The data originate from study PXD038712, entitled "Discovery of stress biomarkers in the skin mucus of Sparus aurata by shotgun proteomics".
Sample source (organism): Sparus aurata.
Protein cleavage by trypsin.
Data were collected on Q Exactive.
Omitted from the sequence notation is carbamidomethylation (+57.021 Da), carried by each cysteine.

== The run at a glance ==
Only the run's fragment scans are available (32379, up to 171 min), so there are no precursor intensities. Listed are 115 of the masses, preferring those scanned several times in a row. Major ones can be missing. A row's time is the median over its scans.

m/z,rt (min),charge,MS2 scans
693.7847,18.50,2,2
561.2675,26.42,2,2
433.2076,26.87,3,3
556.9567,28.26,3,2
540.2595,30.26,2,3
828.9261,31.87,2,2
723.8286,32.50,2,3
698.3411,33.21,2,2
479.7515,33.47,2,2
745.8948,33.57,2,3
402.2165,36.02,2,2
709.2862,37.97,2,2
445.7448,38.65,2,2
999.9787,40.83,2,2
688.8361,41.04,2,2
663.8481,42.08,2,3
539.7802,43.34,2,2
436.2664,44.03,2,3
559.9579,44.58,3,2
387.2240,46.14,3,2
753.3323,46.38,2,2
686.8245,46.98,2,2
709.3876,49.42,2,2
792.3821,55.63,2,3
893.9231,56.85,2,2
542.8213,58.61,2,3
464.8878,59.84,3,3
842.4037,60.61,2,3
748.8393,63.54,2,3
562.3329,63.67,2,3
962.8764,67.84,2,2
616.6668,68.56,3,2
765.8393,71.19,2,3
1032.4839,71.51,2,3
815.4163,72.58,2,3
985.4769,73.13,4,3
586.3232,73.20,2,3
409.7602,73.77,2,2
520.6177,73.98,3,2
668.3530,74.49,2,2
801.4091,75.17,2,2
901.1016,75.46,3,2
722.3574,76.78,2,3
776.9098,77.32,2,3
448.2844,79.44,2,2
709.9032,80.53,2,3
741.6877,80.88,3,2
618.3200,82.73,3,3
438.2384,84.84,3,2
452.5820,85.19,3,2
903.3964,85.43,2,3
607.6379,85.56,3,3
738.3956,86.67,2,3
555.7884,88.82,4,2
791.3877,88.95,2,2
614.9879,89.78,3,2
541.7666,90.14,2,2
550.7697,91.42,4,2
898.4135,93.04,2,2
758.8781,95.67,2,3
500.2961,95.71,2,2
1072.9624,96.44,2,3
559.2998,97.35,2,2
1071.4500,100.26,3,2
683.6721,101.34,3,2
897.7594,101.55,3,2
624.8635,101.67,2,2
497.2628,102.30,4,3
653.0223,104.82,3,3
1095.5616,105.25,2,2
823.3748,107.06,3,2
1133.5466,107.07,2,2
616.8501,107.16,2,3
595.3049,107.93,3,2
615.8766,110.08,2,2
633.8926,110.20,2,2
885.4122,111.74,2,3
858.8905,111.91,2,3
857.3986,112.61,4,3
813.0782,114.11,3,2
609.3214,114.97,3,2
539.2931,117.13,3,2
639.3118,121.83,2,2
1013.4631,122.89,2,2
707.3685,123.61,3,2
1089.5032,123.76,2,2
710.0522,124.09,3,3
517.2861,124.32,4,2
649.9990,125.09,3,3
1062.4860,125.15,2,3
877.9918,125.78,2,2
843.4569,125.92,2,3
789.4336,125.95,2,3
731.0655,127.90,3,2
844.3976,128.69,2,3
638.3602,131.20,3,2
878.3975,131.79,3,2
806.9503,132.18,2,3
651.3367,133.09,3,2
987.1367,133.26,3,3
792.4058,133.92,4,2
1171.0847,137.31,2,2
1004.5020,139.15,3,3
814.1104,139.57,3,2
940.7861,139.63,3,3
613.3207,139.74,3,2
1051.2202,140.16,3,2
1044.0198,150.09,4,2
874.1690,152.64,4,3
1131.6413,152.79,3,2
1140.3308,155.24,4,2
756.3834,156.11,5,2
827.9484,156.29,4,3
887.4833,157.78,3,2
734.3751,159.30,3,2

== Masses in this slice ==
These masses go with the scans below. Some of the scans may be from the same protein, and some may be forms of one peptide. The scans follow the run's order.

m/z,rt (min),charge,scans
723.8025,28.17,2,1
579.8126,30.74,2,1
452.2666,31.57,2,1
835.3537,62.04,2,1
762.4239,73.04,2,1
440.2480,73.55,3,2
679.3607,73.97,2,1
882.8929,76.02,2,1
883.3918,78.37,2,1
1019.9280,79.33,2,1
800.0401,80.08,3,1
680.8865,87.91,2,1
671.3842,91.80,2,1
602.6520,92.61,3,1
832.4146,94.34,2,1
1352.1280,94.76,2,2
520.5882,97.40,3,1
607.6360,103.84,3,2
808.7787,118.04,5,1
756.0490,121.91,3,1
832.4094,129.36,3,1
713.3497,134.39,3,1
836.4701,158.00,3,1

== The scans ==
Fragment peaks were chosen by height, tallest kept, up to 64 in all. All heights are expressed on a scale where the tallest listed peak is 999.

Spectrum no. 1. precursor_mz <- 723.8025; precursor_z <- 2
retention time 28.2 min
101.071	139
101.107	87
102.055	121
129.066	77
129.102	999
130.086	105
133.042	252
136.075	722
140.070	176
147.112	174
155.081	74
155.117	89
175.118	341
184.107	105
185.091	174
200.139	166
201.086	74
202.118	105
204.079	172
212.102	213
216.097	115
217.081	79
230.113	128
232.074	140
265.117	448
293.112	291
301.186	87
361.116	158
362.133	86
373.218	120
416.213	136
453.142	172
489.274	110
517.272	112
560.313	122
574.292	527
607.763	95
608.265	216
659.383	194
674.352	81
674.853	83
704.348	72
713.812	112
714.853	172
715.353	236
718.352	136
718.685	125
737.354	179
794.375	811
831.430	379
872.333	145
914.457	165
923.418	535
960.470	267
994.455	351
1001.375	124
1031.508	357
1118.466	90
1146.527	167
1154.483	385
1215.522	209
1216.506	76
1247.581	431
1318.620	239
Leading candidate: YECAEGYGGSPTR, probability 99%
Source protein: Sushi domain-containing protein (A0A671VP38)
Identified fragments: 175.118 -> y1; 373.218 -> y3; 517.272 -> y5; 574.292 -> y6; 737.354 -> y7; 794.375 -> y8; 923.418 -> y9; 994.455 -> y10; 1154.483 -> y11; 293.112 -> b2; 453.142 -> b3; 265.117 -> a2; 361.116 -> internal-ECA; 102.055 -> imm. E; 133.042 -> imm. C(cam); 136.075 -> imm. Y

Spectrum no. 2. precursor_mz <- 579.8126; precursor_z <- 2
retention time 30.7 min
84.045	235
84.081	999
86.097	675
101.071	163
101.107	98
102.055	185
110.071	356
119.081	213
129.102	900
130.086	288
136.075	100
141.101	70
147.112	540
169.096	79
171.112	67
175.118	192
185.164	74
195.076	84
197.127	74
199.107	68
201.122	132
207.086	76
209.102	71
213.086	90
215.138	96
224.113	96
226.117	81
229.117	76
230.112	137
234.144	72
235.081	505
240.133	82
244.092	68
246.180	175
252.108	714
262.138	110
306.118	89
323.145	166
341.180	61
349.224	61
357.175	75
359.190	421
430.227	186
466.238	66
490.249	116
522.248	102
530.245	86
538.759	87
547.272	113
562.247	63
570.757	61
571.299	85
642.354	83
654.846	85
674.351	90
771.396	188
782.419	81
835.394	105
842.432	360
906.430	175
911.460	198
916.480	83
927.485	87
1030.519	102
Leading candidate: KNEIMIAPDK, probability 99%
Source protein: Dynein light chain roadblock (DYNLRB1, A0A671W266)
Identified fragments: 147.112 -> y1; 262.138 -> y2; 359.190 -> y3; 430.227 -> y4; 674.351 -> y6; 916.480 -> y8; 1030.519 -> y9; 129.102 -> y1-H2O; 130.086 -> y1-NH3; 341.180 -> y3-H2O; 226.117 -> b2-NH3; 782.419 -> b7-H2O; 101.107 -> a1; 571.299 -> prec-NH3(2+); 357.175 -> internal-NEI; 84.045 -> imm. E-H2O; 84.081 -> imm. K-NH3; 86.097 -> imm. L/I; 102.055 -> imm. E

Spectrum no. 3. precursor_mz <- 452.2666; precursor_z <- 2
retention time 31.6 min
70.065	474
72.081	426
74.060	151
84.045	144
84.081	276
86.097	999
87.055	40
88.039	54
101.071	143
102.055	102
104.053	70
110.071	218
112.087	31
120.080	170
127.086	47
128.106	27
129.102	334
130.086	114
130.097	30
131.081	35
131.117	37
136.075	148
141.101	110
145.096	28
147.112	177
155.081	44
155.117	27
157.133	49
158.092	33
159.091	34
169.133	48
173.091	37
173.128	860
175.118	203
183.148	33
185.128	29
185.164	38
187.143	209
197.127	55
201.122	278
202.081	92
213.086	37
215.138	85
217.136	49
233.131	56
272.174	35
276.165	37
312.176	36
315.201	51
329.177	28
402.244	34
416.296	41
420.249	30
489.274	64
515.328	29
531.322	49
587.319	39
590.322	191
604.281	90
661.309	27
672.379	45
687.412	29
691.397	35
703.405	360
Leading candidate: TVLTNVTR, probability 98%
Source protein: Valine--tRNA ligase (VARS1, A0A671YKS2)
Identified fragments: 175.118 -> y1; 276.165 -> y2; 489.274 -> y4; 590.322 -> y5; 703.405 -> y6; 201.122 -> b2; 158.092 -> y1-NH3; 74.060 -> a1; 173.128 -> a2; 187.143 -> internal-LT-CO; 197.127 -> internal-LT-H2O; 215.138 -> internal-LT; 329.177 -> internal-LTN; 72.081 -> imm. V; 86.097 -> imm. L/I; 87.055 -> imm. N; 112.087 -> imm. R-NH3

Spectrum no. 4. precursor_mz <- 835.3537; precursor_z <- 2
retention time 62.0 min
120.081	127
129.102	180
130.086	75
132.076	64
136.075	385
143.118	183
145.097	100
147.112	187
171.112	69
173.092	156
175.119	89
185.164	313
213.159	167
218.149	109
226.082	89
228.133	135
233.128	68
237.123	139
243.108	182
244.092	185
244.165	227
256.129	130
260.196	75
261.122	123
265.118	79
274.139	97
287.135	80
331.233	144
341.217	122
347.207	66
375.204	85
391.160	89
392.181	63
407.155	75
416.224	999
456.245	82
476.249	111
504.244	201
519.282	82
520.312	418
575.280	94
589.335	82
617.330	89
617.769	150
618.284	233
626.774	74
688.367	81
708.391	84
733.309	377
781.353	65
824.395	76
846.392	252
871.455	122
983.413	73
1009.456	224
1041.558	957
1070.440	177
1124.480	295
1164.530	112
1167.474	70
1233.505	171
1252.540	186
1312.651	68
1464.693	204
Leading candidate: TATYYSSDYQDMPK, probability 99%
Source protein: TBC domain-containing protein kinase-like protein (TBCK, A0A671X5P8)
Identified fragments: 147.112 -> y1; 244.165 -> y2; 375.204 -> y3; 618.284 -> y5; 781.353 -> y6; 983.413 -> y8; 1070.440 -> y9; 1233.505 -> y10; 173.092 -> b2; 274.139 -> b3; 129.102 -> y1-H2O; 130.086 -> y1-NH3; 256.129 -> b3-H2O; 145.097 -> a2; 407.155 -> internal-DYQ; 136.075 -> imm. Y

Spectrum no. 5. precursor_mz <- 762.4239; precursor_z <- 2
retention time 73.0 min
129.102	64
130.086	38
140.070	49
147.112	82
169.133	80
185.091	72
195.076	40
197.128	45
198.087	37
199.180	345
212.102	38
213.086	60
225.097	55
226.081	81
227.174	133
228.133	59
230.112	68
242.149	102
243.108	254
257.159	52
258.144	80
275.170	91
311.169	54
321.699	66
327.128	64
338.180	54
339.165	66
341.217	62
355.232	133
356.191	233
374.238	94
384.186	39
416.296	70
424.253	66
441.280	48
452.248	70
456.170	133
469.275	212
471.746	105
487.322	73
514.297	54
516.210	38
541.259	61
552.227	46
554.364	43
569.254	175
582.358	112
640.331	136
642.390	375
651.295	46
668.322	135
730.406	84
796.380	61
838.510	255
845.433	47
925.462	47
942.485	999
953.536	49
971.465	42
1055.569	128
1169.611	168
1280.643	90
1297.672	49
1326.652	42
Leading candidate: IIQNLPDNELVQK, probability 99%
Source protein: Arginine--tRNA ligase, cytoplasmic (RARS1, A0A671U902)
Identified fragments: 147.112 -> y1; 275.170 -> y2; 374.238 -> y3; 487.322 -> y4; 730.406 -> y6; 845.433 -> y7; 942.485 -> y8; 471.746 -> y8(2+); 1055.569 -> y9; 1169.611 -> y10; 1297.672 -> y11; 227.174 -> b2; 355.232 -> b3; 469.275 -> b4; 582.358 -> b5; 129.102 -> y1-H2O; 130.086 -> y1-NH3; 257.159 -> y2-H2O; 258.144 -> y2-NH3; 925.462 -> y8-NH3; 1280.643 -> y11-NH3; 640.331 -> y11-H2O(2+); 452.248 -> b4-NH3; 199.180 -> a2; 441.280 -> a4; 554.364 -> a5; 185.091 -> internal-PD-CO; 213.086 -> internal-PD; 228.133 -> internal-NL; 242.149 -> internal-IQ; 243.108 -> internal-QN; 327.128 -> internal-PDN; 341.217 -> internal-LVQ; 356.191 -> internal-IQN; 456.170 -> internal-PDNE; 569.254 -> internal-PDNEL; 668.322 -> internal-PDNELV

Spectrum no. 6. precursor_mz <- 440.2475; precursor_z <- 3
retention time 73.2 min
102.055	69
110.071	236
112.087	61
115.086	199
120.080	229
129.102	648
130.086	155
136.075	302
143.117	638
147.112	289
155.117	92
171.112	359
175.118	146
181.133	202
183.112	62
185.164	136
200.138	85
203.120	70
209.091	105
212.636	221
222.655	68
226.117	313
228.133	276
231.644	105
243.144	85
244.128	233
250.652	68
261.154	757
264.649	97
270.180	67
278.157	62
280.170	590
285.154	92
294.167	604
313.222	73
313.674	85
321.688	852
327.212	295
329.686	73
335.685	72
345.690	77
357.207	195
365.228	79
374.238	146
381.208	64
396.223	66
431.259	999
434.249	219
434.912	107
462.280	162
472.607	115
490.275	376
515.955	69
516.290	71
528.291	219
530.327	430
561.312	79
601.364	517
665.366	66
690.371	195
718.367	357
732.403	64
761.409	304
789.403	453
Leading candidate: GIRYPMAVGLNK, probability 99%
Source protein: 60S ribosomal protein L36 (RPL36, A0A671YDJ0)
Identified fragments: 147.112 -> y1; 261.154 -> y2; 374.238 -> y3; 431.259 -> y4; 530.327 -> y5; 601.364 -> y6; 732.403 -> y7; 171.112 -> b2; 327.212 -> b3; 490.275 -> b4; 294.167 -> b5(2+); 718.367 -> b6; 789.403 -> b7; 129.102 -> y1-H2O; 130.086 -> y1-NH3; 243.144 -> y2-H2O; 244.128 -> y2-NH3; 143.117 -> a2; 462.280 -> a4; 690.371 -> a6; 761.409 -> a7; 200.138 -> internal-LN-CO; 228.133 -> internal-LN; 270.180 -> internal-VGL; 285.154 -> internal-GLN; 112.087 -> imm. R-NH3; 136.075 -> imm. Y

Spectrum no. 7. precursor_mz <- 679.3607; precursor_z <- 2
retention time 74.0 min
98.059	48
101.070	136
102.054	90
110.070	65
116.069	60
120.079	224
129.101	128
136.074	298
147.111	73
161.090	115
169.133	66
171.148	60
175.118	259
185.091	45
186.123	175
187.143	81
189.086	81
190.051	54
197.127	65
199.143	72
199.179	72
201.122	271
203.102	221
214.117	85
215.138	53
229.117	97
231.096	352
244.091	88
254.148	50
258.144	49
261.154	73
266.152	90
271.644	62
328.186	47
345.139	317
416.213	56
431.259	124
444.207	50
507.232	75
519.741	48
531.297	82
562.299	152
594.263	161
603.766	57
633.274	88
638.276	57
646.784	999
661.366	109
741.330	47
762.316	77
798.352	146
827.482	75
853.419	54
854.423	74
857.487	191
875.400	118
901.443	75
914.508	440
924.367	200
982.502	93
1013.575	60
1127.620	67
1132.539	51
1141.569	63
Leading candidate: TENVGPVVMGLNK, probability 99%
Source protein: RNA helicase (LOC115578451, A0A671Z2Y9)
Identified fragments: 147.111 -> y1; 261.154 -> y2; 431.259 -> y4; 562.299 -> y5; 661.366 -> y6; 857.487 -> y8; 914.508 -> y9; 1013.575 -> y10; 1127.620 -> y11; 231.096 -> b2; 345.139 -> b3; 444.207 -> b4; 129.101 -> y1-H2O; 203.102 -> a2; 416.213 -> a4; 254.148 -> internal-VGP; 102.054 -> imm. E

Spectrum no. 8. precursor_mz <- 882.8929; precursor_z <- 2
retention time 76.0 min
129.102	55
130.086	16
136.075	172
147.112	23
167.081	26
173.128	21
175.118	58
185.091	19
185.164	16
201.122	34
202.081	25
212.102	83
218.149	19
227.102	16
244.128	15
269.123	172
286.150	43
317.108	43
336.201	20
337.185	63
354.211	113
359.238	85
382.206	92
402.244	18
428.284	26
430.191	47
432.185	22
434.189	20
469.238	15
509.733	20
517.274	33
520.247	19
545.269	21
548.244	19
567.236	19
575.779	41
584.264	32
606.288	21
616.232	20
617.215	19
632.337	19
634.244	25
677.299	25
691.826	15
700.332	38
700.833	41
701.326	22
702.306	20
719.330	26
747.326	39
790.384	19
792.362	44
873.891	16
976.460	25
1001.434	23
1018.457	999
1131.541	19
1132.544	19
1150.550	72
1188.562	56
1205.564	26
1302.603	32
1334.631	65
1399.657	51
Leading candidate: SDYPNGIPECGTDALR, probability 99%
Source protein: Valine--tRNA ligase (VARS1, A0A671YKS2)
Identified fragments: 175.118 -> y1; 359.238 -> y3; 632.337 -> y6; 792.362 -> y7; 1018.457 -> y9; 509.733 -> y9(2+); 1131.541 -> y10; 1188.562 -> y11; 1302.603 -> y12; 1399.657 -> y13; 700.332 -> y13(2+); 634.244 -> b6; 747.326 -> b7; 1001.434 -> y9-NH3; 616.232 -> b6-H2O; 617.215 -> b6-NH3; 719.330 -> a7; 873.891 -> prec-H2O(2+); 212.102 -> internal-PN; 227.102 -> internal-PE; 269.123 -> internal-PNG; 382.206 -> internal-PNGI; 432.185 -> internal-YPNG; 136.075 -> imm. Y; 700.833 -> y13(2+) M+1; 1132.544 -> y10 M+1
Probably mixed in: ISNDPSPGYNIEQMAK/2 at m/z 882.41, with 147.112 -> y1; 201.122 -> b2; 218.149 -> y2; 430.191 -> b4; 606.288 -> y5; 1150.550 -> y10; 1334.631 -> y12

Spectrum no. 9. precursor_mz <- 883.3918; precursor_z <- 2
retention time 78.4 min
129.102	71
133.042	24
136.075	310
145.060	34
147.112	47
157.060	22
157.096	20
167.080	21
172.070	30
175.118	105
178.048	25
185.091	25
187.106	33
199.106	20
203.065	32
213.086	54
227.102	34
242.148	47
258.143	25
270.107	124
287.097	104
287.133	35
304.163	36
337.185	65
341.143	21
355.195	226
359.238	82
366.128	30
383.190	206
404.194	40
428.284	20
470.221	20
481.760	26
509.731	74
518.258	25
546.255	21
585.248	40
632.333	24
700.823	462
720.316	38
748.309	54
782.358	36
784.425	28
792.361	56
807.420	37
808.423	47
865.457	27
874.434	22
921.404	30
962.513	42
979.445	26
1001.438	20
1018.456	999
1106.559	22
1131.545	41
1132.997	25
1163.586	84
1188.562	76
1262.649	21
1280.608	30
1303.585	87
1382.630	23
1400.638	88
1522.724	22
Against scan 8, this peptide measures about 1.00 Da heavier. The peaks in common include that scan's y1, y3, y6, y7, y9, y9(2+), y10 and y11. Shifted by that mass, divided by the ion's charge: scan 8's b7 to 748.309, y12 to 1303.585, y13 to 1400.638, y13(2+) to 700.823.
Leading candidate: SDYPN(deam)GIPECGTDALR, probability 99%
Source protein: Valine--tRNA ligase (VARS1, A0A671YKS2)
Identified fragments: 175.118 -> y1; 359.238 -> y3; 632.333 -> y6; 792.361 -> y7; 921.404 -> y8; 1018.456 -> y9; 509.731 -> y9(2+); 1131.545 -> y10; 1188.562 -> y11; 1303.585 -> y12; 1400.638 -> y13; 700.823 -> y13(2+); 782.358 -> y14(2+); 203.065 -> b2; 366.128 -> b3; 748.309 -> b7; 1001.438 -> y9-NH3; 1382.630 -> y13-H2O; 720.316 -> a7; 185.091 -> internal-PN(deam)-CO; 199.106 -> internal-PE-CO; 213.086 -> internal-PN(deam); 227.102 -> internal-PE; 270.107 -> internal-PN(deam)G; 383.190 -> internal-PN(deam)GI; 133.042 -> imm. C(cam); 136.075 -> imm. Y

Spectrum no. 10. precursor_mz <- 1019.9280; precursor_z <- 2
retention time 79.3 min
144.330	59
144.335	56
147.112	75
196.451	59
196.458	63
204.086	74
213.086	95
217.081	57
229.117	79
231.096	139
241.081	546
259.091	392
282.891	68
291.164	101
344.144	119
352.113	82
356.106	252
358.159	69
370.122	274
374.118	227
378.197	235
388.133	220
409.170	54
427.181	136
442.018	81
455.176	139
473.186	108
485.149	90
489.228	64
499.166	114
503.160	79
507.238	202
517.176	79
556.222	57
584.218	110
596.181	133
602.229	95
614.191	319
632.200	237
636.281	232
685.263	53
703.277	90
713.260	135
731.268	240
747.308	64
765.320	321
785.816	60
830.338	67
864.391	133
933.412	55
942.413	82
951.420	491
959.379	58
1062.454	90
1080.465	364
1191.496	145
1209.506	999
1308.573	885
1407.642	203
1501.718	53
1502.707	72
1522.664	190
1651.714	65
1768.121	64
Leading candidate: EEEEDVVEESVEEESGSK, probability 99%
Source protein: Epithelial splicing regulatory protein 1 (ESRP1, A0A671UHN3)
Identified fragments: 147.112 -> y1; 291.164 -> y3; 378.197 -> y4; 507.238 -> y5; 636.281 -> y6; 765.320 -> y7; 864.391 -> y8; 951.420 -> y9; 1080.465 -> y10; 1209.506 -> y11; 1308.573 -> y12; 1407.642 -> y13; 1522.664 -> y14; 1651.714 -> y15; 259.091 -> b2; 388.133 -> b3; 517.176 -> b4; 632.200 -> b5; 731.268 -> b6; 830.338 -> b7; 959.379 -> b8; 489.228 -> y5-H2O; 747.308 -> y7-H2O; 933.412 -> y9-H2O; 1062.454 -> y10-H2O; 1191.496 -> y11-H2O; 241.081 -> b2-H2O; 370.122 -> b3-H2O; 499.166 -> b4-H2O; 614.191 -> b5-H2O; 713.260 -> b6-H2O; 231.096 -> a2; 703.277 -> a6; 217.081 -> internal-ES; 229.117 -> internal-VE; 344.144 -> internal-EDV; 356.106 -> internal-EED-H2O; 358.159 -> internal-VEE; 374.118 -> internal-EED; 473.186 -> internal-EEDV; 503.160 -> internal-EEED

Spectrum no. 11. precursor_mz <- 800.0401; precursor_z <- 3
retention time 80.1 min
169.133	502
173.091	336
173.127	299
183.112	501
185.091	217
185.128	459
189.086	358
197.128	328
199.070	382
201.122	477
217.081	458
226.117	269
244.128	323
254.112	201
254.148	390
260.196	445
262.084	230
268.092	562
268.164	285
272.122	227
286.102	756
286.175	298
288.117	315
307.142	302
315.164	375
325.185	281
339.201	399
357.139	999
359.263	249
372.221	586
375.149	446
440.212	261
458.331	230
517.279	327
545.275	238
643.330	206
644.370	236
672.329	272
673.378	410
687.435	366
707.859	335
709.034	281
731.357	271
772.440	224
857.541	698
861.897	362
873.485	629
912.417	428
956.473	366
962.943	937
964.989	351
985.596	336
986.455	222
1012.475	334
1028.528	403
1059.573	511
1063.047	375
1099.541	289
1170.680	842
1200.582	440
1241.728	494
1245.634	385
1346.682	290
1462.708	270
Leading candidate: DTSAVTTCTDTGEWTVRPICK, probability 99%
Source protein: Sushi domain-containing protein (A0A671VP38)
Identified fragments: 307.142 -> y2; 517.279 -> y4; 673.378 -> y5; 772.440 -> y6; 873.485 -> y7; 1059.573 -> y8; 1245.634 -> y10; 1346.682 -> y11; 731.357 -> y12(2+); 861.897 -> y14(2+); 912.417 -> y15(2+); 962.943 -> y16(2+); 1012.475 -> y17(2+); 217.081 -> b2; 375.149 -> b4; 199.070 -> b2-H2O; 286.102 -> b3-H2O; 357.139 -> b4-H2O; 189.086 -> a2; 288.117 -> internal-TGE
Probably mixed in: LATAAGQQGLTQVVLK/2 at m/z 799.47, with 185.128 -> b2; 260.196 -> y2; 286.175 -> b3; 359.263 -> y3; 458.331 -> y4; 687.435 -> y6; 857.541 -> y8; 985.596 -> y9; 1170.680 -> y11

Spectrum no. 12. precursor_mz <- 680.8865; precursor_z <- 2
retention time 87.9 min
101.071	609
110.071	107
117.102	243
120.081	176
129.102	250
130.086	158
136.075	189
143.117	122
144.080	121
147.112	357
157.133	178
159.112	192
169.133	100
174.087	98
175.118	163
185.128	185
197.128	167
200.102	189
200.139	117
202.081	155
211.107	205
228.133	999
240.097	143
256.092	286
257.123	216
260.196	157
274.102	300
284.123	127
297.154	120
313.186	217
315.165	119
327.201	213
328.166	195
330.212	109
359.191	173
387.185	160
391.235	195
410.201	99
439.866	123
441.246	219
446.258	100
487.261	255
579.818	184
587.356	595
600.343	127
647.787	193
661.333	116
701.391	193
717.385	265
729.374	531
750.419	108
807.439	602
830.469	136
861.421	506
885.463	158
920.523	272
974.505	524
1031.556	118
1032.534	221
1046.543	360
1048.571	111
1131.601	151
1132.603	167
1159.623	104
Leading candidate: IAQQIGYPVMIK, probability 99%
Source protein: Propionyl-CoA carboxylase alpha chain, mitochondrial (PCCA, A0A671W3Z5)
Identified fragments: 147.112 -> y1; 260.196 -> y2; 391.235 -> y3; 587.356 -> y5; 750.419 -> y6; 807.439 -> y7; 920.523 -> y8; 185.128 -> b2; 313.186 -> b3; 441.246 -> b4; 129.102 -> y1-H2O; 130.086 -> y1-NH3; 1031.556 -> y9-NH3; 1159.623 -> y10-NH3; 157.133 -> a2; 328.166 -> internal-PVM; 101.071 -> imm. Q; 136.075 -> imm. Y
Probably mixed in: VQVFGVPADVAEK/2 at m/z 679.87, with 228.133 -> b2; 327.201 -> b3; 446.258 -> y4; 729.374 -> y7; 885.463 -> y9; 1032.534 -> y10; 1131.601 -> y11

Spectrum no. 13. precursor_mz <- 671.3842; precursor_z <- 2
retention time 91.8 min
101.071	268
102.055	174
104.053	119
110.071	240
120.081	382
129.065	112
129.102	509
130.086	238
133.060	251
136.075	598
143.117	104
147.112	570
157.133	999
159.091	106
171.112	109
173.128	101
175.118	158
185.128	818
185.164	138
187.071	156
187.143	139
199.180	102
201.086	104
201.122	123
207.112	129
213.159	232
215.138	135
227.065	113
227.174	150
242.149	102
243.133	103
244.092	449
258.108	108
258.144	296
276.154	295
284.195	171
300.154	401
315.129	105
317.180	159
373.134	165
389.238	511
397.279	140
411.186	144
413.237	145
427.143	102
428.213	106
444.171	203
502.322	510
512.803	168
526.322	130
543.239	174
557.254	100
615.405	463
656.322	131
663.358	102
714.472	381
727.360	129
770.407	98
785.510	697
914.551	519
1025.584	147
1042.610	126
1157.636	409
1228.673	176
Leading candidate: LADQEAVIILEK, probability 99%
Source protein: m7GpppX diphosphatase (DCPS, A0A671Y491)
Identified fragments: 147.112 -> y1; 276.154 -> y2; 389.238 -> y3; 502.322 -> y4; 615.405 -> y5; 714.472 -> y6; 785.510 -> y7; 914.551 -> y8; 1042.610 -> y9; 1157.636 -> y10; 1228.673 -> y11; 185.128 -> b2; 300.154 -> b3; 428.213 -> b4; 557.254 -> b5; 727.360 -> b7; 129.102 -> y1-H2O; 130.086 -> y1-NH3; 258.144 -> y2-H2O; 1025.584 -> y9-NH3; 512.803 -> y9-H2O(2+); 411.186 -> b4-NH3; 157.133 -> a2; 143.117 -> internal-AV-CO; 171.112 -> internal-AV; 185.164 -> internal-VI-CO; 187.071 -> internal-AD; 199.180 -> internal-II-CO; 201.086 -> internal-EA; 213.159 -> internal-VI; 215.138 -> internal-LE-CO; 227.174 -> internal-II; 243.133 -> internal-LE; 244.092 -> internal-DQ; 258.108 -> internal-QE; 284.195 -> internal-AVI; 315.129 -> internal-ADQ; 373.134 -> internal-DQE; 397.279 -> internal-AVII; 413.237 -> internal-EAVI; 444.171 -> internal-ADQE; 101.071 -> imm. Q; 102.055 -> imm. E

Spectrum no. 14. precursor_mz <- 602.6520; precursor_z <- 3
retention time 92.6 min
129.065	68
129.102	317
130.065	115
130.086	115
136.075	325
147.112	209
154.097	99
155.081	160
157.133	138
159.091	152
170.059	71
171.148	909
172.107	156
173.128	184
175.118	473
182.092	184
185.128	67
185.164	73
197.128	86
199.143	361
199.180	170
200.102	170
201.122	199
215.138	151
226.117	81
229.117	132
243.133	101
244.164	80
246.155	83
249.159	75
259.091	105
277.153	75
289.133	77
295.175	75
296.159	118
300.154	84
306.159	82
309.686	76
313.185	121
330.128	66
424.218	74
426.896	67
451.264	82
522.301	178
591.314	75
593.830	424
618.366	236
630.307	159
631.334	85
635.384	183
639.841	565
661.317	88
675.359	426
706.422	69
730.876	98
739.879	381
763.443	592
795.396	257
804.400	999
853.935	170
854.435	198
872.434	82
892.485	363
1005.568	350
Leading candidate: VVEEAPSTFLDSVTRR, probability 99%
Source protein: Propionyl-CoA carboxylase alpha chain, mitochondrial (PCCA, A0A671W3Z5)
Identified fragments: 175.118 -> y1; 618.366 -> y5; 309.686 -> y5(2+); 591.314 -> y10(2+); 639.841 -> y11(2+); 675.359 -> y12(2+); 739.879 -> y13(2+); 804.400 -> y14(2+); 853.935 -> y15(2+); 199.143 -> b2; 730.876 -> y13-H2O(2+); 171.148 -> a2; 173.128 -> internal-VT-CO; 201.122 -> internal-VT; 229.117 -> internal-VE; 259.091 -> internal-EE; 330.128 -> internal-EEA; 661.317 -> internal-PSTFLD; 854.435 -> y15(2+) M+1
Probably mixed in: QALEGALALYR/2 at m/z 602.84, with 200.102 -> b2; 313.185 -> b3; 451.264 -> y3; 522.301 -> y4; 635.384 -> y5; 706.422 -> y6; 763.443 -> y7; 892.485 -> y8; 1005.568 -> y9

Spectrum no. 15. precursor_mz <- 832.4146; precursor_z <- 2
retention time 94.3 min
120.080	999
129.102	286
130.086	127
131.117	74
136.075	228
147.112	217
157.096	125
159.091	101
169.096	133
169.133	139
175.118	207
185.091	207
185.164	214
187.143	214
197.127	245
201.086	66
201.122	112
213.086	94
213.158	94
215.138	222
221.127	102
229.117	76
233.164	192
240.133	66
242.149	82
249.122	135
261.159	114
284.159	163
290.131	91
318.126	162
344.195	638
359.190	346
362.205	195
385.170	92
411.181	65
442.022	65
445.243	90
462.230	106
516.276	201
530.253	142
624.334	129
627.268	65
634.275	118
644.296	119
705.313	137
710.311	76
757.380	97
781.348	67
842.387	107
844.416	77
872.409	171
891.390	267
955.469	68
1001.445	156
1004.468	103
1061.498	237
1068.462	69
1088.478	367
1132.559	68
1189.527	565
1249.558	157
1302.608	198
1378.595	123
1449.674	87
Leading candidate: LTFLTSEDLNGNPDK, probability 99%
Source protein: NudC domain-containing protein 1 (NUDCD1, A0A671YSI4)
Identified fragments: 147.112 -> y1; 359.190 -> y3; 530.253 -> y5; 644.296 -> y6; 757.380 -> y7; 872.409 -> y8; 1001.445 -> y9; 1088.478 -> y10; 1189.527 -> y11; 1302.608 -> y12; 1449.674 -> y13; 215.138 -> b2; 362.205 -> b3; 129.102 -> y1-H2O; 130.086 -> y1-NH3; 627.268 -> y6-NH3; 197.127 -> b2-H2O; 344.195 -> b3-H2O; 187.143 -> a2; 201.122 -> internal-DL-CO; 213.086 -> internal-PD; 221.127 -> internal-TF-CO; 229.117 -> internal-DL; 233.164 -> internal-FL-CO; 249.122 -> internal-TF; 261.159 -> internal-FL; 318.126 -> internal-TSE; 120.080 -> imm. F
Probably mixed in: SPVEGMGIWAGDSAER/2 at m/z 831.38, with 175.118 -> y1; 185.091 -> b2; 284.159 -> b3; 462.230 -> y4; 634.275 -> y6; 705.313 -> y7; 891.390 -> y8; 1004.468 -> y9; 1061.498 -> y10; 1249.558 -> y12; 1378.595 -> y13

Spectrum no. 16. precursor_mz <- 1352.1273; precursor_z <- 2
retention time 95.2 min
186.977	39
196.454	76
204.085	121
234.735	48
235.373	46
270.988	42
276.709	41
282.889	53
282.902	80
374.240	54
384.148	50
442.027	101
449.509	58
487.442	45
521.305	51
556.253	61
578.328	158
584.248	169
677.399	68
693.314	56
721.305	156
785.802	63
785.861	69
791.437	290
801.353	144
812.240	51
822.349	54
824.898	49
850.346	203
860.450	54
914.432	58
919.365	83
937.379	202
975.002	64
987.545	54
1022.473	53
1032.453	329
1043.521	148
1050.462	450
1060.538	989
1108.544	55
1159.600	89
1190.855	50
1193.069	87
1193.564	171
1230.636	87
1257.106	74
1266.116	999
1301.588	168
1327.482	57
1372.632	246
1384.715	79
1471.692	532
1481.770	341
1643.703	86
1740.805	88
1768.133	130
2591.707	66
Leading candidate: no peptide assigned

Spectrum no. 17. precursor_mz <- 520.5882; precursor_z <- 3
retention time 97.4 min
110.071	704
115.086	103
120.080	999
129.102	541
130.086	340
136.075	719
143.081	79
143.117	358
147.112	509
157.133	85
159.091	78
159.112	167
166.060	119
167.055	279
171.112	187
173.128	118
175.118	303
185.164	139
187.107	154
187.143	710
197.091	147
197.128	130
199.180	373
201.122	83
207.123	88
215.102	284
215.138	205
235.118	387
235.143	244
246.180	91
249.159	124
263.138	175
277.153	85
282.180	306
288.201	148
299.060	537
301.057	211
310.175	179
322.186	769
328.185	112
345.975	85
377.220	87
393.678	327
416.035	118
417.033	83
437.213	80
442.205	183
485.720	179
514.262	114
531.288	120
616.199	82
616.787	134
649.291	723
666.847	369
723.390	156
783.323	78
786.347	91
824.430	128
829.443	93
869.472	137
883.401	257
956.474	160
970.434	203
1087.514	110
Leading candidate: (ac)-ATLYVSPHPDDFR, probability 99%
Source protein: Valine--tRNA ligase (VARS1, A0A671YKS2)
Identified fragments: 175.118 -> y1; 322.186 -> y2; 437.213 -> y3; 649.291 -> y5; 786.347 -> y6; 393.678 -> y6(2+); 883.401 -> y7; 442.205 -> y7(2+); 970.434 -> y8; 485.720 -> y8(2+); 616.787 -> y10(2+); 215.102 -> b2; 328.185 -> b3; 197.091 -> b2-H2O; 310.175 -> b3-H2O; 187.107 -> a2; 187.143 -> internal-TL-CO; 197.128 -> internal-TL-H2O; 207.123 -> internal-PH-CO; 215.138 -> internal-TL; 235.118 -> internal-PH; 235.143 -> internal-YV-CO; 249.159 -> internal-LY-CO; 263.138 -> internal-YV; 277.153 -> internal-LY; 110.071 -> imm. H; 120.080 -> imm. F; 136.075 -> imm. Y

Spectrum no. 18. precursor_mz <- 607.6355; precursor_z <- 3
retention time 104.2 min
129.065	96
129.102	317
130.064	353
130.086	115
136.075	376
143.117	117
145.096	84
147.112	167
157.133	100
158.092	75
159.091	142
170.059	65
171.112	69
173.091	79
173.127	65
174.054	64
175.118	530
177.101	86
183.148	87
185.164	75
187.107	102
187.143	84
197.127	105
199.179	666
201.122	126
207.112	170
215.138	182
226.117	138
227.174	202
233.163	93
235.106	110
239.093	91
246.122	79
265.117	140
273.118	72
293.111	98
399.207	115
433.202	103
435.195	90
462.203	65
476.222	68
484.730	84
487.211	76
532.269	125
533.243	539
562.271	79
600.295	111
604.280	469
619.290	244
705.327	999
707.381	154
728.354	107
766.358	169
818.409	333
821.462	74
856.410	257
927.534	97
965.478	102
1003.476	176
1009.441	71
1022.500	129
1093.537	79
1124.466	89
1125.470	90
Leading candidate: NKDELQAGFITAGWDR, probability 99%
Source protein: proteasome endopeptidase complex (psmb12, A0A671XE38)
Identified fragments: 175.118 -> y1; 476.222 -> y3; 533.243 -> y4; 604.280 -> y5; 705.327 -> y6; 818.409 -> y7; 965.478 -> y8; 1022.500 -> y9; 1093.537 -> y10; 487.211 -> b4; 600.295 -> b5; 728.354 -> b6; 856.410 -> b8; 1003.476 -> b9; 158.092 -> y1-NH3; 273.118 -> y2-NH3; 226.117 -> b2-NH3; 235.106 -> b4-H2O(2+); 129.065 -> internal-AG; 145.096 -> internal-TA-CO; 173.091 -> internal-TA; 187.143 -> internal-IT-CO; 197.127 -> internal-IT-H2O; 215.138 -> internal-IT; 159.091 -> imm. W

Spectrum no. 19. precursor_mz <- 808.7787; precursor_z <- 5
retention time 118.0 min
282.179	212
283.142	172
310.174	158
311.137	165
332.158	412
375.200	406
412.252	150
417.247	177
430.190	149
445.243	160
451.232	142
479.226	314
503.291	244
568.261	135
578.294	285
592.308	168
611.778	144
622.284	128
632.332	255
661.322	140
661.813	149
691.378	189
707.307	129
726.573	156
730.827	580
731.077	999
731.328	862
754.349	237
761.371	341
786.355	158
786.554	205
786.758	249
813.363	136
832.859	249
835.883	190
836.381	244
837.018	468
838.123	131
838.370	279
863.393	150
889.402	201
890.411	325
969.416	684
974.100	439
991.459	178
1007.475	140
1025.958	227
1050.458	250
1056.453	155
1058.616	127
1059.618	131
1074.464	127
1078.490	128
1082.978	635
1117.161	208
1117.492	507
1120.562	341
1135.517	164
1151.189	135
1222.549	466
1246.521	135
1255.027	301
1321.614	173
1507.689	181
Leading candidate: IPAYFVTVNDPSVKPGEDMDGHYWVSGSTEEEAREK, probability 99%
Source protein: Valine--tRNA ligase (VARS1, A0A671YKS2)
Identified fragments: 503.291 -> y4; 632.332 -> y5; 761.371 -> y6; 890.411 -> y7; 991.459 -> y8; 1078.490 -> y9; 1135.517 -> y10; 568.261 -> y10(2+); 1222.549 -> y11; 611.778 -> y11(2+); 1321.614 -> y12; 1507.689 -> y13; 754.349 -> y13(2+); 835.883 -> y14(2+); 622.284 -> y16(3+); 1255.027 -> y22(2+); 837.018 -> y22(3+); 974.100 -> y26(3+); 1050.458 -> y28(3+); 1117.161 -> y30(3+); 282.179 -> b3; 445.243 -> b4; 592.308 -> b5; 691.378 -> b6; 1120.562 -> b10; 1117.492 -> y10-H2O; 1246.521 -> y22-NH3(2+); 417.247 -> a4; 283.142 -> internal-YF-CO; 311.137 -> internal-YF; 332.158 -> internal-PAY; 412.252 -> internal-PSVK; 430.190 -> internal-TVND; 479.226 -> internal-PAYF; 578.294 -> internal-PAYFV; 836.381 -> y14(2+) M+1

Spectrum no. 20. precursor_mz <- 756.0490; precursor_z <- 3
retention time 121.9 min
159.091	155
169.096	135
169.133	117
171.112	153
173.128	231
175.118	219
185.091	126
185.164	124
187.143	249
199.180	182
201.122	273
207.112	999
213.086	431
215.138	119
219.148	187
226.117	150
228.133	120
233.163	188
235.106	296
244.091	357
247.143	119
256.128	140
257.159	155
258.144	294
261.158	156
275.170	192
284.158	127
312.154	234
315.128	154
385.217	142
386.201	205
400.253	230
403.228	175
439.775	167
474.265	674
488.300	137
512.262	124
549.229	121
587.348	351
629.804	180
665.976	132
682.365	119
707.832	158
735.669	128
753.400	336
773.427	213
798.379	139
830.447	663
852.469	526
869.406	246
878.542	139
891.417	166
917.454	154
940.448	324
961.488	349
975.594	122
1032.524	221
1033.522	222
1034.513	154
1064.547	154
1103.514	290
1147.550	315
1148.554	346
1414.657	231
Leading candidate: GFGHIGIAVPDVYAACDTFKK, probability 90%
Source protein: Lactoylglutathione lyase (GLO1, A0A671U0Q2)
Identified fragments: 798.379 -> y6; 869.406 -> y7; 940.448 -> y8; 1103.514 -> y9; 1414.657 -> y12; 707.832 -> y12(2+); 512.262 -> b5; 682.365 -> b7; 753.400 -> b8; 852.469 -> b9; 1064.547 -> b11
Probably mixed in: SFQDAMGWIAQQK/2 at m/z 755.36, with 235.106 -> b2; 275.170 -> y2; 403.228 -> y3; 474.265 -> y4; 549.229 -> b5; 587.348 -> y5; 773.427 -> y6; 830.447 -> y7; 961.488 -> y8; 1032.524 -> y9; 1147.550 -> y10

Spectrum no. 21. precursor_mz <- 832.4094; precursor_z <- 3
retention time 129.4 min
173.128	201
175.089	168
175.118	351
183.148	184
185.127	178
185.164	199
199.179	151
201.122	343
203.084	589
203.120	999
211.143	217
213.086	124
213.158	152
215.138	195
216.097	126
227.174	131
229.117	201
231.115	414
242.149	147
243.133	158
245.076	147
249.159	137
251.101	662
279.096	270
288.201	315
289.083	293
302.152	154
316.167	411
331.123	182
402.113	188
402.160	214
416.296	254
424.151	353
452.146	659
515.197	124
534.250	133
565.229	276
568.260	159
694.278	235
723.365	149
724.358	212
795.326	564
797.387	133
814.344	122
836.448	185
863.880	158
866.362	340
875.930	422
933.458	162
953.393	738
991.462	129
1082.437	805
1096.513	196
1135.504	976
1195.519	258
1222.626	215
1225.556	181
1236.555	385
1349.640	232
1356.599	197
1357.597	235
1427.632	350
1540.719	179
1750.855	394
Leading candidate: MVATNDLPLLAMEYCQGGDLRK, probability 90%
Source protein: IkappaB kinase (IKBKB, A0A671YHB7)
Identified fragments: 416.296 -> y3; 933.458 -> y8; 1096.513 -> y9; 1225.556 -> y10; 1356.599 -> y11; 1427.632 -> y12; 1540.719 -> y13; 1750.855 -> y15; 875.930 -> y15(2+); 231.115 -> b2; 302.152 -> b3; 203.120 -> a2; 316.167 -> internal-LAM; 331.123 -> internal-TND; 402.160 -> internal-ATND; 424.151 -> internal-MEY; 1357.597 -> y11 M+1

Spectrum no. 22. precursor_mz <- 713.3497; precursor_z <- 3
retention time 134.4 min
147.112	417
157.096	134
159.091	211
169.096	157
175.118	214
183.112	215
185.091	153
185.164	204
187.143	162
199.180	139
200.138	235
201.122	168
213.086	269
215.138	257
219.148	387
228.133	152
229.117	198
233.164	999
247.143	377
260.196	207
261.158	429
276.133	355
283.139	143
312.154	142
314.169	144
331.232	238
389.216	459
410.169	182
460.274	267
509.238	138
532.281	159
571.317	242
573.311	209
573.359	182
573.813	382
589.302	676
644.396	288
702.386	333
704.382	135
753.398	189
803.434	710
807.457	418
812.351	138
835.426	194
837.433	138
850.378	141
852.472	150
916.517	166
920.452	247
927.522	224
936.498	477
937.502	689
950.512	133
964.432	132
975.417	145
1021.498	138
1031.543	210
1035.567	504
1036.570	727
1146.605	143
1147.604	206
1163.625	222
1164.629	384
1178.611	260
Relative to scan 20, this peptide measures about 128.10 Da lighter. The peaks in common include scan 20's b8 and b9. Moved by the same mass: that scan's y8 to 812.351 (y7 here), y9 to 975.417 (y8 here).
Leading candidate: GFGHIGIAVPDVYAACDTFK, probability 90%
Source protein: Lactoylglutathione lyase (GLO1, A0A671U0Q2)
Identified fragments: 147.112 -> y1; 812.351 -> y7; 975.417 -> y8; 753.398 -> b8; 852.472 -> b9; 1163.625 -> b12; 276.133 -> b6-H2O(2+); 573.311 -> b12-H2O(2+)

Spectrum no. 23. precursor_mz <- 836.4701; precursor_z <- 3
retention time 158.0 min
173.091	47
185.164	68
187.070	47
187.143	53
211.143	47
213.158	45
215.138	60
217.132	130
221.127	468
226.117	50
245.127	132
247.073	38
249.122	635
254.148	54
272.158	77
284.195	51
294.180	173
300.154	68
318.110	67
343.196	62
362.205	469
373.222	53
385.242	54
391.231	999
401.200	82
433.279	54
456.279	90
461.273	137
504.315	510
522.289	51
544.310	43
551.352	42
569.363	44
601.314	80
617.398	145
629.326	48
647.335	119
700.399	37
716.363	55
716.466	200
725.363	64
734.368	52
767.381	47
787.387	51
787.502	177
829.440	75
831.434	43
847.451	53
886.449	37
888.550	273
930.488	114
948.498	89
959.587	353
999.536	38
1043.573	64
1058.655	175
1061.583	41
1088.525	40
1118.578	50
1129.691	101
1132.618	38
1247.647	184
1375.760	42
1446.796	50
Leading candidate: TFLVGESITLADMAVATAVLLPFK, probability 99%
Source protein: Valine--tRNA ligase (VARS1, A0A671YKS2)
Identified fragments: 294.180 -> y2; 391.231 -> y3; 504.315 -> y4; 617.398 -> y5; 716.466 -> y6; 787.502 -> y7; 888.550 -> y8; 959.587 -> y9; 1058.655 -> y10; 1129.691 -> y11; 1375.760 -> y13; 1446.796 -> y14; 249.122 -> b2; 362.205 -> b3; 461.273 -> b4; 647.335 -> b6; 734.368 -> b7; 847.451 -> b8; 948.498 -> b9; 1061.583 -> b10; 1132.618 -> b11; 1247.647 -> b12; 373.222 -> y3-H2O; 629.326 -> b6-H2O; 716.363 -> b7-H2O; 829.440 -> b8-H2O; 930.488 -> b9-H2O; 1043.573 -> b10-H2O; 221.127 -> a2; 433.279 -> a4; 173.091 -> internal-AT; 185.164 -> internal-LV-CO; 187.070 -> internal-GE; 187.143 -> internal-IT-CO; 211.143 -> internal-LP; 213.158 -> internal-LV; 215.138 -> internal-IT; 217.132 -> internal-PF-CO; 245.127 -> internal-PF; 247.073 -> internal-DM; 254.148 -> internal-VAT-H2O; 272.158 -> internal-VAT; 284.195 -> internal-AVL; 300.154 -> internal-LAD; 318.110 -> internal-ADM; 343.196 -> internal-AVAT; 385.242 -> internal-TAVL; 401.200 -> internal-TLAD

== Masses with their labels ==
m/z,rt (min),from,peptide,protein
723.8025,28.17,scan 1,YECAEGYGGSPTR,Sushi domain-containing protein (A0A671VP38)
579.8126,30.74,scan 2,KNEIMIAPDK,DYNLRB1
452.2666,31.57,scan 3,TVLTNVTR,VARS1
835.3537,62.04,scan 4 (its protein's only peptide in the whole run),TATYYSSDYQDMPK,TBCK (rests on one peptide)
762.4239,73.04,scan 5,IIQNLPDNELVQK,RARS1
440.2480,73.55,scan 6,GIRYPMAVGLNK,RPL36
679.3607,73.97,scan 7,TENVGPVVMGLNK,RNA helicase (A0A671Z2Y9)
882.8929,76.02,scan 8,SDYPNGIPECGTDALR,VARS1
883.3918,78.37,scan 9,SDYPN(deam)GIPECGTDALR,VARS1
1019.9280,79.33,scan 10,EEEEDVVEESVEEESGSK,ESRP1
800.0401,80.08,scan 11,DTSAVTTCTDTGEWTVRPICK,Sushi domain-containing protein (A0A671VP38)
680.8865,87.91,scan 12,IAQQIGYPVMIK,PCCA
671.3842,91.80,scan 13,LADQEAVIILEK,DCPS
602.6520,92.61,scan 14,VVEEAPSTFLDSVTRR,PCCA
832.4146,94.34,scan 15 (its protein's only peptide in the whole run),LTFLTSEDLNGNPDK,NUDCD1 (rests on one peptide)
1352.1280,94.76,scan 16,no label,-
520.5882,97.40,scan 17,(ac)-ATLYVSPHPDDFR,VARS1
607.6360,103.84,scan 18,NKDELQAGFITAGWDR,psmb12
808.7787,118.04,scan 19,IPAYFVTVNDPSVKPGEDMDGHYWVSGSTEEEAREK,VARS1
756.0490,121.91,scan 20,GFGHIGIAVPDVYAACDTFKK,GLO1
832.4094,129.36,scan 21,MVATNDLPLLAMEYCQGGDLRK,IKBKB
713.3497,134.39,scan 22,GFGHIGIAVPDVYAACDTFK,GLO1
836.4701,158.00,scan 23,TFLVGESITLADMAVATAVLLPFK,VARS1

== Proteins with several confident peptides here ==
- Scans 1 and 11: 2 peptides of Sushi domain-containing protein (A0A671VP38). These scans cover residues 312-332 and 421-433 of its 1198 residues.
- Scans 3, 8, 9, 17, 19 and 23: 5 peptides of Valine--tRNA ligase (VARS1, A0A671YKS2). These scans cover residues 2-14, 142-165, 174-181, 738-773 and 915-930 of its 1277 residues.
- Scans 12 and 14: 2 peptides of Propionyl-CoA carboxylase alpha chain, mitochondrial (PCCA, A0A671W3Z5). These scans cover residues 204-215 and 295-310 of its 715 residues.
- Scans 20 and 22: 2 peptides of Lactoylglutathione lyase (GLO1, A0A671U0Q2). These scans cover residues 126-146 of its 188 residues.